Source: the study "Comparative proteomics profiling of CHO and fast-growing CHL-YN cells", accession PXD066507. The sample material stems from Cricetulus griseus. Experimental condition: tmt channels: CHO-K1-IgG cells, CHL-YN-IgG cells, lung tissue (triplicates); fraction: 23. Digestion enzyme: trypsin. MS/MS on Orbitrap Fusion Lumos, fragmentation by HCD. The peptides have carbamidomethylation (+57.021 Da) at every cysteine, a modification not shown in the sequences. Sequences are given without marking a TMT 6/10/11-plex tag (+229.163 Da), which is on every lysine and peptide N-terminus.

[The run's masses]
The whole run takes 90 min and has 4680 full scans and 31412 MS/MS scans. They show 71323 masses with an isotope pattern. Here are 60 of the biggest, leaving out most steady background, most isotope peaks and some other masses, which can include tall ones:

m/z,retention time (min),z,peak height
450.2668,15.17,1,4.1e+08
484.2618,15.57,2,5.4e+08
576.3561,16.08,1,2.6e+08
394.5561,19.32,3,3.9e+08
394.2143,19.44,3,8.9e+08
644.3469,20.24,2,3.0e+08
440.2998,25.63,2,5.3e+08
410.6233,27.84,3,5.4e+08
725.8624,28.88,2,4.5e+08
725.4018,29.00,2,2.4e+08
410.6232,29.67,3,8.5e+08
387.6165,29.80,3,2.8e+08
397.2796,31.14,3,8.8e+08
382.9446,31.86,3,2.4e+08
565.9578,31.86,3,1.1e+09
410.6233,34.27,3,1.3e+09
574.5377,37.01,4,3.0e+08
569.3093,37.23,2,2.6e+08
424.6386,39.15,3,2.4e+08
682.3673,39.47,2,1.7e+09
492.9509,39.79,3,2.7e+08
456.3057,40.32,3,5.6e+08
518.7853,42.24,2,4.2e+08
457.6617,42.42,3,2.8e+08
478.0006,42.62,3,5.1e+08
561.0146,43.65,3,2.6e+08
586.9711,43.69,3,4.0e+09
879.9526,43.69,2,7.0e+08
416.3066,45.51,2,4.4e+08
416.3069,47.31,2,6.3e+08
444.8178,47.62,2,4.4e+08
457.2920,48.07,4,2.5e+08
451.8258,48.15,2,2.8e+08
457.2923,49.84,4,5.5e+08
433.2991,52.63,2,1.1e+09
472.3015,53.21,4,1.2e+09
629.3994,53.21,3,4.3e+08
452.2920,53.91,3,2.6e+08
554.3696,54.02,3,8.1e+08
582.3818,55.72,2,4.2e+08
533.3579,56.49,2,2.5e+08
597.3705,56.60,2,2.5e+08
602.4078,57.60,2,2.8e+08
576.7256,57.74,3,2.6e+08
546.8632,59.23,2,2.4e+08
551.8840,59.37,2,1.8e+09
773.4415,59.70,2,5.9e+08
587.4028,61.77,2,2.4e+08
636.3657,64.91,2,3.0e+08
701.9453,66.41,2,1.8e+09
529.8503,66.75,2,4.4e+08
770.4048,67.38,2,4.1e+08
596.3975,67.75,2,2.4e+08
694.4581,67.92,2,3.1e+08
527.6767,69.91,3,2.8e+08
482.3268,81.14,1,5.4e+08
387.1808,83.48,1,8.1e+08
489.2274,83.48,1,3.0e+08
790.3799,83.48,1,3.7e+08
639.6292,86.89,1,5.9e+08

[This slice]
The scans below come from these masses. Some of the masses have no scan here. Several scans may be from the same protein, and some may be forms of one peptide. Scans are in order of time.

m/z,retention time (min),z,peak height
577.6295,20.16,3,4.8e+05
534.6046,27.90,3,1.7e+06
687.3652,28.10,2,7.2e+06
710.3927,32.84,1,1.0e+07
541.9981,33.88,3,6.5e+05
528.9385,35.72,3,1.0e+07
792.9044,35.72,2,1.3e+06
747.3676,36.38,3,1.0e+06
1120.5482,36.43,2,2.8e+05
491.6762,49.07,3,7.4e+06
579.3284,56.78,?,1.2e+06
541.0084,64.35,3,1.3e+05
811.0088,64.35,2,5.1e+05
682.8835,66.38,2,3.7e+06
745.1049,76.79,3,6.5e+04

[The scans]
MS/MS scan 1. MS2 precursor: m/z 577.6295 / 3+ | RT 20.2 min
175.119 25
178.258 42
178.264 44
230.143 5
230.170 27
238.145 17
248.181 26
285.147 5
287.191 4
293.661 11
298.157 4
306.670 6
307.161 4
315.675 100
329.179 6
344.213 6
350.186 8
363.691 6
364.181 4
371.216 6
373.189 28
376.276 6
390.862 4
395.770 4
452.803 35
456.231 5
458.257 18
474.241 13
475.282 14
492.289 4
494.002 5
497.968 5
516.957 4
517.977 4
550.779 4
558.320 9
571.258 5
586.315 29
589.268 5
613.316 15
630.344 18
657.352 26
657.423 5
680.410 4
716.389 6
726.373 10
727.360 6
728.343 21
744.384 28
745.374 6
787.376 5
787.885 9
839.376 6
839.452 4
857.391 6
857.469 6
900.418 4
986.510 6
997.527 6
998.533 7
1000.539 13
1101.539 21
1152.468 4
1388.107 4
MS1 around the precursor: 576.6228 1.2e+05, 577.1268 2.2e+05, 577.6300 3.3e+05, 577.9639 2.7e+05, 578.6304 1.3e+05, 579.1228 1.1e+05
Annotation: 175.119 -> y1 +R; 230.143 -> y4^2+ +AGR; 630.344 -> y6 +GN; 315.675 -> y6^2+; 745.374 -> y7 +N[+0.9840]; 373.189 -> y7^2+; 287.191 -> b1 +G; 344.213 -> b2 +G; 458.257 -> b3 +N; 586.315 -> b4 +Q; 657.352 -> b5 +A; 744.384 -> b6 +S; 857.469 -> b7 +L; 986.510 -> b8 +E; 1101.539 -> b9 +N[+0.9840]; 371.216 -> y3-NH3; 613.316 -> y6-NH3; 307.161 -> y6-NH3^2+; 728.343 -> y7-NH3; 857.391 -> y8-NH3; 726.373 -> b6-H2O; 727.360 -> b6-NH3; 839.452 -> b7-H2O; 558.320 -> a4; 716.389 -> a6; 230.170 -> intact tag
Candidate: GGNQASLEN[+0.9840]GNAGRR
ID confidence: 90%
Source protein: Superoxide dismutase [Cu-Zn] (Sod3, A0A3L7INE5)

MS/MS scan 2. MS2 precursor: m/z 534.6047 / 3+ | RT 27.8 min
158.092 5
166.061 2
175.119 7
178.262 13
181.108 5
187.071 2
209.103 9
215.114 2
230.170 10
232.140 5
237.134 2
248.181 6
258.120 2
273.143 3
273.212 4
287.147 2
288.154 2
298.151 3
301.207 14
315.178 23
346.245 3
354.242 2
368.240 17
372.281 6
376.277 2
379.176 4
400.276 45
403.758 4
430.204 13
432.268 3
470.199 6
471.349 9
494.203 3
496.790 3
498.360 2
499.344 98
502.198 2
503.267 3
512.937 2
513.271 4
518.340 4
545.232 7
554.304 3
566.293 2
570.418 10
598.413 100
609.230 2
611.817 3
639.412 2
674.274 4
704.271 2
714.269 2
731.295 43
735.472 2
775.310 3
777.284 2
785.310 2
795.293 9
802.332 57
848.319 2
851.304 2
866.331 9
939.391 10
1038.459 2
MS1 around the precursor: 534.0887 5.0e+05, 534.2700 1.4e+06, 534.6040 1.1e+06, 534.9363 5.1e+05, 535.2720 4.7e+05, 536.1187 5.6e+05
Annotation: 175.119 -> y1 +R; 232.140 -> y2 +G; 379.176 -> y3 +M[+15.9949]; 494.203 -> y4 +D; 609.230 -> y5 +D; 795.293 -> y7 +GE; 866.331 -> y8 +A; 502.198 -> y9^2+ +H; 301.207 -> b1 +A; 400.276 -> b2 +V; 499.344 -> b3 +V; 598.413 -> b4 +V; 735.472 -> b5 +H; 368.240 -> b5^2+; 403.758 -> b6^2+ +A; 432.268 -> b7^2+ +G; 496.790 -> b8^2+ +E; 554.304 -> b9^2+ +D; 611.817 -> b10^2+ +D; 158.092 -> y1-NH3; 215.114 -> y2-NH3; 315.178 -> y3-CH4SO; 430.204 -> y4-CH4SO; 545.232 -> y5-CH4SO; 674.274 -> y6-CH4SO; 731.295 -> y7-CH4SO; 777.284 -> y7-H2O; 802.332 -> y8-CH4SO; 848.319 -> y8-H2O; 939.391 -> y9-CH4SO; 470.199 -> y9-CH4SO^2+; 1038.459 -> y10-CH4SO; 273.212 -> a1; 372.281 -> a2; 471.349 -> a3; 570.418 -> a4; 512.937 -> precursor-CH4SO^3+; 181.108 -> int(HA-CO); 187.071 -> int(GE); 209.103 -> int(HA); 237.134 -> int(VH); 230.170 -> intact tag; 513.271 -> precursor-CH4SO^3+ 13C
Candidate: AVVVHAGEDDM[+15.9949]GR with an M+1 precursor
ID confidence: 99%
Source protein: Superoxide dismutase [Cu-Zn] (Sod3, A0A3L7INE5)

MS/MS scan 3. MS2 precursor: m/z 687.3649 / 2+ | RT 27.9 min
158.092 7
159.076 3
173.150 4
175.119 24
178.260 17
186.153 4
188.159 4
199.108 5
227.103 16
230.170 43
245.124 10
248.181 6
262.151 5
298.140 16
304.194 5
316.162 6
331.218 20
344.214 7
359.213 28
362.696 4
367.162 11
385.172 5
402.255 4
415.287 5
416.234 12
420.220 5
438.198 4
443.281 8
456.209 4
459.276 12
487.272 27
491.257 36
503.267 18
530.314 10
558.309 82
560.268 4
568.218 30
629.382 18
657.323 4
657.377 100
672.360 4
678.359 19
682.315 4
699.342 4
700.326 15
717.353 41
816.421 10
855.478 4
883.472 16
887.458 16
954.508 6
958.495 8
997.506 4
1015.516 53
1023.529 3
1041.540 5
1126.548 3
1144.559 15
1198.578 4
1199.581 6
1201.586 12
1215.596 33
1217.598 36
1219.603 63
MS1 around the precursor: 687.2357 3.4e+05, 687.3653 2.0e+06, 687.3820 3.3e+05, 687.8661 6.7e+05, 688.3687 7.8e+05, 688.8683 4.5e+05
Annotation: 175.119 -> y1 +R; 262.151 -> y2 +S; 420.220 -> y4 +SA; 491.257 -> y5 +A; 717.353 -> y7 +PE; 816.421 -> y8 +V; 887.458 -> y9 +A; 958.495 -> y10 +A; 1015.516 -> y11 +G; 359.213 -> b1 +E; 416.234 -> b2 +G; 487.272 -> b3 +A; 558.309 -> b4 +A; 657.377 -> b5 +V; 883.472 -> b7 +PE; 954.508 -> b8 +A; 1041.540 -> b9 +S; 158.092 -> y1-NH3; 245.124 -> y2-NH3; 316.162 -> y3-NH3; 699.342 -> y7-H2O; 700.326 -> y7-NH3; 997.506 -> y11-H2O; 1023.529 -> b9-H2O; 331.218 -> a1; 459.276 -> a3; 530.314 -> a4; 629.382 -> a5; 855.478 -> a7; 678.359 -> precursor-H2O^2+; 159.076 -> int(AS); 199.108 -> int(PE-CO); 227.103 -> int(PE); 298.140 -> int(PEA); 385.172 -> int(PEAS); 456.209 -> int(PEASA); 230.170 -> intact tag
Candidate: EGAAVPEASASR
ID confidence: 99%
Source protein: DNA mismatch repair protein (Msh6, A0A9J7JJD7)

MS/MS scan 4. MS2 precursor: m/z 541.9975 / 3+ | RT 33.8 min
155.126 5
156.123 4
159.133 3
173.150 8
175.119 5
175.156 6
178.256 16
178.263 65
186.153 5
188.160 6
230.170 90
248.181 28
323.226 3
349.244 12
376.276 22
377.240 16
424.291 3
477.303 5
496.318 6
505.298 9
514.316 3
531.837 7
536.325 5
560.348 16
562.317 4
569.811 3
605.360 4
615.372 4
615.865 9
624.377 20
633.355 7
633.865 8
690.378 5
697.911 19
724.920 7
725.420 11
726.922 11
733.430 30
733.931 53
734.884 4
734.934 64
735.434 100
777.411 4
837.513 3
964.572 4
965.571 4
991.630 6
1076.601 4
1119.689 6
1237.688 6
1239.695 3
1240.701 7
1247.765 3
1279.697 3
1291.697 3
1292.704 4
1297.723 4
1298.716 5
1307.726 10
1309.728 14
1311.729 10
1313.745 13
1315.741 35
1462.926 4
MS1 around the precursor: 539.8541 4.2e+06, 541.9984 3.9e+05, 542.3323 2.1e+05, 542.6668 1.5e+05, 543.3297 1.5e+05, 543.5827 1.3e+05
Annotation: 376.276 -> y1 +K; 424.291 -> y3^2+ +NK; 991.630 -> y5 +GS; 496.318 -> y5^2+; 531.837 -> y6^2+ +A; 1119.689 -> y7 +G; 560.348 -> y7^2+; 624.377 -> y8^2+ +Q; 377.240 -> b1 +F; 505.298 -> b2 +Q; 562.317 -> b3 +G; 633.355 -> b4 +A; 690.378 -> b5 +G; 777.411 -> b6 +S; 615.372 -> y8-H2O^2+; 349.244 -> a1; 477.303 -> a2; 605.360 -> a4; 536.325 -> precursor-NH3^3+; 230.170 -> intact tag
Candidate: FQGAGSNKK
ID confidence: 99%
Source protein: Interleukin enhancer-binding factor 3 isoform X1 (Ilf3, A0A9J7FV24)

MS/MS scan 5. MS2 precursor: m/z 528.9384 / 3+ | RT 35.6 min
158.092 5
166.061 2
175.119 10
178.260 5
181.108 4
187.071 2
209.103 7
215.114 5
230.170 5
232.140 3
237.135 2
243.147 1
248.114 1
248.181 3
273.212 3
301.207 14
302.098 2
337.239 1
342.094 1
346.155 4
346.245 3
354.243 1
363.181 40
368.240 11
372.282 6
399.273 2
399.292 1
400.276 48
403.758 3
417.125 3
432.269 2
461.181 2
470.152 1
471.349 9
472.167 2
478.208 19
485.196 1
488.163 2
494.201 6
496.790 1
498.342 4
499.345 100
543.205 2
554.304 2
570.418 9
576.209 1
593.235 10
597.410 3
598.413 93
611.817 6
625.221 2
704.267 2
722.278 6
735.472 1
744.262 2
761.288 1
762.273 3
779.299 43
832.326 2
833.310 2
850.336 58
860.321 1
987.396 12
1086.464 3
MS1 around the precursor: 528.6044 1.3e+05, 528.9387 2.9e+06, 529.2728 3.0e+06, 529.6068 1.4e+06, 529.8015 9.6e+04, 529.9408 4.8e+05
Annotation: 175.119 -> y1 +R; 232.140 -> y2 +G; 363.181 -> y3 +M; 478.208 -> y4 +D; 593.235 -> y5 +D; 722.278 -> y6 +E; 779.299 -> y7 +G; 850.336 -> y8 +A; 987.396 -> y9 +H; 494.201 -> y9^2+; 1086.464 -> y10 +V; 301.207 -> b1 +A; 400.276 -> b2 +V; 499.345 -> b3 +V; 598.413 -> b4 +V; 735.472 -> b5 +H; 368.240 -> b5^2+; 403.758 -> b6^2+ +A; 432.269 -> b7^2+ +G; 496.790 -> b8^2+ +E; 554.304 -> b9^2+ +D; 611.817 -> b10^2+ +D; 158.092 -> y1-NH3; 215.114 -> y2-NH3; 346.155 -> y3-NH3; 461.181 -> y4-NH3; 576.209 -> y5-NH3; 704.267 -> y6-H2O; 761.288 -> y7-H2O; 762.273 -> y7-NH3; 832.326 -> y8-H2O; 833.310 -> y8-NH3; 485.196 -> y9-H2O^2+; 273.212 -> a1; 372.282 -> a2; 471.349 -> a3; 570.418 -> a4; 181.108 -> int(HA-CO); 187.071 -> int(GE); 209.103 -> int(HA); 237.135 -> int(VH); 302.098 -> int(GED); 417.125 -> int(GEDD); 230.170 -> intact tag
Candidate: AVVVHAGEDDMGR
ID confidence: 99%
Source protein: Superoxide dismutase [Cu-Zn] (Sod3, A0A3L7INE5)

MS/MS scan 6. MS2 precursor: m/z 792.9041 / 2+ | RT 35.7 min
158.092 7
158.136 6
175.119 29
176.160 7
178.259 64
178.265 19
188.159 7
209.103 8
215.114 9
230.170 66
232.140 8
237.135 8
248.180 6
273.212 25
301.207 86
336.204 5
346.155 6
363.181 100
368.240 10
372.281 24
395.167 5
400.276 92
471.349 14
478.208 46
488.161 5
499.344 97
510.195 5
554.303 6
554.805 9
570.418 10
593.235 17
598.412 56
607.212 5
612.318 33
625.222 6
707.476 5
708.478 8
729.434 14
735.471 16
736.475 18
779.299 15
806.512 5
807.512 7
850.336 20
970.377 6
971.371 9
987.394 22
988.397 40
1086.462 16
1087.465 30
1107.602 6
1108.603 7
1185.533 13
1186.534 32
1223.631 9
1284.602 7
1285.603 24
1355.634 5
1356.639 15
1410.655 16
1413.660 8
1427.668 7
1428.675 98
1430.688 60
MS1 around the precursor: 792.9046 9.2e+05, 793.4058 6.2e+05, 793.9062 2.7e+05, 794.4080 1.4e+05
Same neutral mass as scan 5, at another charge and at about the same time. Shared peaks include scan 5's y2, y3, y4, y5, y7, y8, y9 and y10.
Annotation: 175.119 -> y1 +R; 232.140 -> y2 +G; 363.181 -> y3 +M; 478.208 -> y4 +D; 593.235 -> y5 +D; 779.299 -> y7 +GE; 850.336 -> y8 +A; 987.394 -> y9 +H; 1086.462 -> y10 +V; 1185.533 -> y11 +V; 1284.602 -> y12 +V; 301.207 -> b1 +A; 400.276 -> b2 +V; 499.344 -> b3 +V; 598.412 -> b4 +V; 735.471 -> b5 +H; 806.512 -> b6 +A; 1107.602 -> b9 +GED; 554.303 -> b9^2+; 158.092 -> y1-NH3; 215.114 -> y2-NH3; 346.155 -> y3-NH3; 970.377 -> y9-NH3; 273.212 -> a1; 372.281 -> a2; 471.349 -> a3; 570.418 -> a4; 707.476 -> a5; 209.103 -> int(HA); 237.135 -> int(VH); 336.204 -> int(VVH); 395.167 -> int(HAGE); 230.170 -> intact tag; 1108.603 -> b9 13C
Candidate: AVVVHAGEDDMGR
ID confidence: 99%
Source protein: Superoxide dismutase [Cu-Zn] (Sod3, A0A3L7INE5)

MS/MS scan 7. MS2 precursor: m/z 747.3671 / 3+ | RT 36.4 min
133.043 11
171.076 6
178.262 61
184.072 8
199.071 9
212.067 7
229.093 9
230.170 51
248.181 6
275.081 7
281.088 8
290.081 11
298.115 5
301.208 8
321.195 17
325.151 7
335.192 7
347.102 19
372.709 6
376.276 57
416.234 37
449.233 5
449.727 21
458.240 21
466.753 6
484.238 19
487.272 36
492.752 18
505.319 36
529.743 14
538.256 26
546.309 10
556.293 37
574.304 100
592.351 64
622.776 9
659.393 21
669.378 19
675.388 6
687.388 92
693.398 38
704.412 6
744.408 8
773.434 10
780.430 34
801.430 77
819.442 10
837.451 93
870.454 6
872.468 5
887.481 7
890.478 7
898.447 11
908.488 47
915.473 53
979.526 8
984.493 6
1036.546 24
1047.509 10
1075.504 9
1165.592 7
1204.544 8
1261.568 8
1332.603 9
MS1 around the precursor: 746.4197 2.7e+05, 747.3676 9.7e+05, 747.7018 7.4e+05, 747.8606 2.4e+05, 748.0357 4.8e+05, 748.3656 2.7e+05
Annotation: 376.276 -> y1 +K; 505.319 -> y2 +E; 592.351 -> y3 +S; 693.398 -> y4 +T; 780.430 -> y5 +S; 837.451 -> y6 +G; 908.488 -> y7 +A; 979.526 -> y8 +A; 1036.546 -> y9 +G; 1165.592 -> y10 +E; 301.208 -> b1 +A; 416.234 -> b2 +D; 487.272 -> b3 +A; 574.304 -> b4 +S; 687.388 -> b5 +L; 801.430 -> b6 +N; 915.473 -> b7 +N; 1075.504 -> b8 +C; 1204.544 -> b9 +E; 1261.568 -> b10 +G; 1332.603 -> b11 +A; 675.388 -> y4-H2O; 819.442 -> y6-H2O; 890.478 -> y7-H2O; 556.293 -> b4-H2O; 669.378 -> b5-H2O; 898.447 -> b7-NH3; 546.309 -> a4; 659.393 -> a5; 773.434 -> a6; 887.481 -> a7; 1047.509 -> a8; 229.093 -> int(NN); 275.081 -> int(NC); 290.081 -> int(CE); 347.102 -> int(CEG); 133.043 -> imm(C(cam)); 230.170 -> intact tag
Candidate: ADASLNNCEGAAGSTSEK
ID confidence: 99%
Source protein: AN1-type zinc finger protein 5 (Zfand5, G3IGW8)

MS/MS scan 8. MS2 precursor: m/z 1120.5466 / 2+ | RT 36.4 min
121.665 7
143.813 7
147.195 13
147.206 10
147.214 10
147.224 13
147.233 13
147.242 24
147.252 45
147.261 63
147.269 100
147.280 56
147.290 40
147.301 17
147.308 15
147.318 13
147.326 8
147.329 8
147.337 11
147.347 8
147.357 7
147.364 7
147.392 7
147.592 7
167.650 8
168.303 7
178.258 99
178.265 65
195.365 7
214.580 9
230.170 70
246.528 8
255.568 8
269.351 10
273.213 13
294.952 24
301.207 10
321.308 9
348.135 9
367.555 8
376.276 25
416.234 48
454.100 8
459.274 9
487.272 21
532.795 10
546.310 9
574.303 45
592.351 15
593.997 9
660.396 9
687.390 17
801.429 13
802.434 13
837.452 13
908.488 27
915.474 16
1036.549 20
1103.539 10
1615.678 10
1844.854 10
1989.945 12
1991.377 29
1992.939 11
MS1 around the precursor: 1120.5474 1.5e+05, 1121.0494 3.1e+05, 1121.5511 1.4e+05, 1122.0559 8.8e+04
Same neutral mass as scan 7, in a different charge state and at about the same time. Recurring here: that scan's b5, b6, b7, y1, y3, y6, y7 and y9.
Annotation: 376.276 -> y1 +K; 592.351 -> y3 +SE; 837.452 -> y6 +GST; 908.488 -> y7 +A; 1036.549 -> y9 +GA; 301.207 -> b1 +A; 416.234 -> b2 +D; 487.272 -> b3 +A; 574.303 -> b4 +S; 687.390 -> b5 +L; 801.429 -> b6 +N; 915.474 -> b7 +N; 273.213 -> a1; 459.274 -> a3; 546.310 -> a4; 230.170 -> intact tag; 802.434 -> b6 13C
Candidate: ADASLNNCEGAAGSTSEK
ID confidence: 99%
Source protein: AN1-type zinc finger protein 5 (Zfand5, G3IGW8)

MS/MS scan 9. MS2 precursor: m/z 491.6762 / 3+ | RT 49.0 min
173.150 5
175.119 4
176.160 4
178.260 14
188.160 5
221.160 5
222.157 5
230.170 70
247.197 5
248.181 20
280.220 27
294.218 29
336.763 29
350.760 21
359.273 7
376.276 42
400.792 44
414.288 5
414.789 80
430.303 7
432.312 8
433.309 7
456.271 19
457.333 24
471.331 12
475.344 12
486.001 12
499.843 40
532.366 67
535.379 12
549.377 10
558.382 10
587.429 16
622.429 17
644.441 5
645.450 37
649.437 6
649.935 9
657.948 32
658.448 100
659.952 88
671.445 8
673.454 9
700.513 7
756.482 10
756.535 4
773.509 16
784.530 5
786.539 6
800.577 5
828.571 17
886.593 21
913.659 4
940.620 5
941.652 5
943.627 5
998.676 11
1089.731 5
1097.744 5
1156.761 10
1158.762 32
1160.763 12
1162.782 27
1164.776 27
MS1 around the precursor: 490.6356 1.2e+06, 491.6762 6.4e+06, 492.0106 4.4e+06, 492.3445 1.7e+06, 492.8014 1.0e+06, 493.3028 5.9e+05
Annotation: 376.276 -> y1 +K; 475.344 -> y2 +V; 532.366 -> y3 +G; 645.450 -> y4 +I; 773.509 -> y5 +Q; 886.593 -> y6 +L; 587.429 -> b1 +K; 294.218 -> b1^2+; 700.513 -> b2 +L; 350.760 -> b2^2+; 828.571 -> b3 +Q; 414.789 -> b3^2+; 941.652 -> b4 +I; 471.331 -> b4^2+; 998.676 -> b5 +G; 499.843 -> b5^2+; 1097.744 -> b6 +V; 549.377 -> b6^2+; 457.333 -> y2-H2O; 756.482 -> y5-NH3; 800.577 -> a3; 913.659 -> a4; 486.001 -> precursor-NH3^3+; 230.170 -> intact tag
Candidate: KLQIGVK
ID confidence: 99%
Source protein: peptidylprolyl isomerase (Fkbp2, A0A9J7GU62)

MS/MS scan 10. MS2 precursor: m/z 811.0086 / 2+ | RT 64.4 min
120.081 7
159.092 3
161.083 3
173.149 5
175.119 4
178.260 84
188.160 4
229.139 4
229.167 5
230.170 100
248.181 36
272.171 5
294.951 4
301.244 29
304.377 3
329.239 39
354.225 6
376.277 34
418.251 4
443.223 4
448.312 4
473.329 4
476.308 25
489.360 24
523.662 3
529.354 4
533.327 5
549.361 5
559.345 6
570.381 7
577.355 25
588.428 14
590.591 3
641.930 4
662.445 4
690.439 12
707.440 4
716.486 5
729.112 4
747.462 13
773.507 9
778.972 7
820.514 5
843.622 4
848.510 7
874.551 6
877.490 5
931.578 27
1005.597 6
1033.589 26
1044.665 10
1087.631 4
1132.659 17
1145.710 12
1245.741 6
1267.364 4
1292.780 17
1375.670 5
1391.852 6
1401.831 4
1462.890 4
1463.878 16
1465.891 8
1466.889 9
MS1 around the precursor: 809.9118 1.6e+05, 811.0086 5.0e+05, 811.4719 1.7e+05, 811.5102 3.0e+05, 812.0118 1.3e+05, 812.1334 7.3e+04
Annotation: 376.277 -> y1 +K; 489.360 -> y2 +I; 588.428 -> y3 +V; 716.486 -> y4 +Q; 773.507 -> y5 +G; 874.551 -> y6 +T; 931.578 -> y7 +G; 1044.665 -> y8 +L; 1145.710 -> y9 +T; 1292.780 -> y10 +F; 329.239 -> b1 +V; 476.308 -> b2 +F; 577.355 -> b3 +T; 690.439 -> b4 +L; 747.462 -> b5 +G; 848.510 -> b6 +T; 1033.589 -> b8 +GQ; 1132.659 -> b9 +V; 1245.741 -> b10 +I; 559.345 -> b3-H2O; 301.244 -> a1; 448.312 -> a2; 549.361 -> a3; 662.445 -> a4; 820.514 -> a6; 1005.597 -> a8; 120.081 -> imm(F); 230.170 -> intact tag
Candidate: VFTLGTGQVIK
ID confidence: 99%
Source protein: peptidylprolyl isomerase (Fkbp2, A0A9J7GU62)

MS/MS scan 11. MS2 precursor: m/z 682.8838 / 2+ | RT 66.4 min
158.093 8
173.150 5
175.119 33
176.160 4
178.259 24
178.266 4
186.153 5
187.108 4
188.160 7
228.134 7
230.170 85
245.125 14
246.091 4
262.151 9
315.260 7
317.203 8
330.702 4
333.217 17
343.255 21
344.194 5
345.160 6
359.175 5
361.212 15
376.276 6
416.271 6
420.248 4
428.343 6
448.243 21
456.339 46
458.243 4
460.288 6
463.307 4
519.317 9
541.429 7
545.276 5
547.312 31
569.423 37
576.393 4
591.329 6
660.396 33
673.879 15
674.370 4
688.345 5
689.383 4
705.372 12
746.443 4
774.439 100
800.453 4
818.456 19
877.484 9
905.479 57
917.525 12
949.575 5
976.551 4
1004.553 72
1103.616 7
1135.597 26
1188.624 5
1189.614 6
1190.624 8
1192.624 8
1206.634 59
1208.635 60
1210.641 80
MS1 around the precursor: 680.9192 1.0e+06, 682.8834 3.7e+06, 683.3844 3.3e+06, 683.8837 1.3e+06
Annotation: 175.119 -> y1 +R; 262.151 -> y2 +S; 460.288 -> y4 +VV; 591.329 -> y5 +M; 705.372 -> y6 +N; 818.456 -> y7 +L; 917.525 -> y8 +V; 361.212 -> b1 +M; 448.243 -> b2 +S; 547.312 -> b3 +V; 660.396 -> b4 +L; 774.439 -> b5 +N; 905.479 -> b6 +M; 1004.553 -> b7 +V; 1103.616 -> b8 +V; 158.093 -> y1-NH3; 245.125 -> y2-NH3; 344.194 -> y3-NH3; 688.345 -> y6-NH3; 800.453 -> y7-H2O; 333.217 -> a1; 420.248 -> a2; 519.317 -> a3; 746.443 -> a5; 877.484 -> a6; 976.551 -> a7; 673.879 -> precursor-H2O^2+; 674.370 -> precursor-NH3^2+; 187.108 -> int(SV); 228.134 -> int(LN); 246.091 -> int(NM); 345.160 -> int(NMV); 359.175 -> int(LNM); 458.243 -> int(VLNM); 230.170 -> intact tag
Candidate: MSVLNMVVSR
ID confidence: 99%
Source protein: Pre-rRNA-processing protein TSR1 homolog (Tsr1, A0A9J7GF57)

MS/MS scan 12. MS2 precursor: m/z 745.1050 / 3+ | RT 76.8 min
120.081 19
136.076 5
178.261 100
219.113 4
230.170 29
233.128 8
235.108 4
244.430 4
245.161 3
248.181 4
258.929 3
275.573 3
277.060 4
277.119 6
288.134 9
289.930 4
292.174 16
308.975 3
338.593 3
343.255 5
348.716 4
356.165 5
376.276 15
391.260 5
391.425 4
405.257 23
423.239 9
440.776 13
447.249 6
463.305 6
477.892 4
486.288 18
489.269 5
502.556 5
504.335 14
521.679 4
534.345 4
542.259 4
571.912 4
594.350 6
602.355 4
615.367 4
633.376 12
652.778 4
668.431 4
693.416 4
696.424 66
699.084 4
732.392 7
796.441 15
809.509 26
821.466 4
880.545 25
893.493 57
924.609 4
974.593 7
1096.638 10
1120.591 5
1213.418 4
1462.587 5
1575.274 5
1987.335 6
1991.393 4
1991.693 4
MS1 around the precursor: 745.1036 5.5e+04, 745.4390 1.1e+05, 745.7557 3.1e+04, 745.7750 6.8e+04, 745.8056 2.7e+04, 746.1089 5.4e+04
Annotation: 376.276 -> y1 +K; 504.335 -> y2 +Q; 633.376 -> y3 +E; 796.441 -> y4 +Y; 893.493 -> y5 +P; 447.249 -> y5^2+; 486.288 -> b3 +QGA; 696.424 -> b5 +PL; 809.509 -> b6 +I; 880.545 -> b7 +A; 615.367 -> y3-H2O; 1096.638 -> b9-H2O; 668.431 -> a5; 219.113 -> int(AF); 235.108 -> int(FS); 120.081 -> imm(F); 136.076 -> imm(Y); 230.170 -> intact tag
Candidate: QGAPLIAFSLLPYEQK
ID confidence: 99%
Source protein: Pre-rRNA-processing protein TSR1 homolog (Tsr1, A0A9J7GF57)

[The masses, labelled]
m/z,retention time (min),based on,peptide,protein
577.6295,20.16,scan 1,GGNQASLEN[+0.9840]GNAGRR,Sod3
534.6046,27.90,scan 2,AVVVHAGEDDM[+15.9949]GR with an M+1 precursor,Sod3
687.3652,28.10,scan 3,EGAAVPEASASR,Msh6
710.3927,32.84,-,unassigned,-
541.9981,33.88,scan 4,FQGAGSNKK,Ilf3
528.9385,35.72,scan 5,AVVVHAGEDDMGR,Sod3
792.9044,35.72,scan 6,AVVVHAGEDDMGR,Sod3
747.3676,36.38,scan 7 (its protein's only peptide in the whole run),ADASLNNCEGAAGSTSEK,Zfand5 (rests on one peptide)
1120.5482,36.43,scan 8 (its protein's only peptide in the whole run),ADASLNNCEGAAGSTSEK,Zfand5 (rests on one peptide)
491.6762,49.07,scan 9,KLQIGVK,Fkbp2
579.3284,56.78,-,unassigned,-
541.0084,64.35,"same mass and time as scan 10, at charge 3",VFTLGTGQVIK,Fkbp2
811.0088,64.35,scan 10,VFTLGTGQVIK,Fkbp2
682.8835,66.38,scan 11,MSVLNMVVSR,Tsr1
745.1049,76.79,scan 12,QGAPLIAFSLLPYEQK,Tsr1

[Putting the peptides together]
- Scans 1, 2, 5 and 6: 2 peptides of Superoxide dismutase [Cu-Zn] (Sod3, A0A3L7INE5). These scans cover residues 185-212 of its 245 residues.
- Scans 9 and 10: 2 peptides of peptidylprolyl isomerase (Fkbp2, A0A9J7GU62). These scans cover residues 218-224 and 265-275 of its 330 residues.
- Scans 11 and 12: 2 peptides of Pre-rRNA-processing protein TSR1 homolog (Tsr1, A0A9J7GF57). These scans cover residues 655-680 of its 884 residues.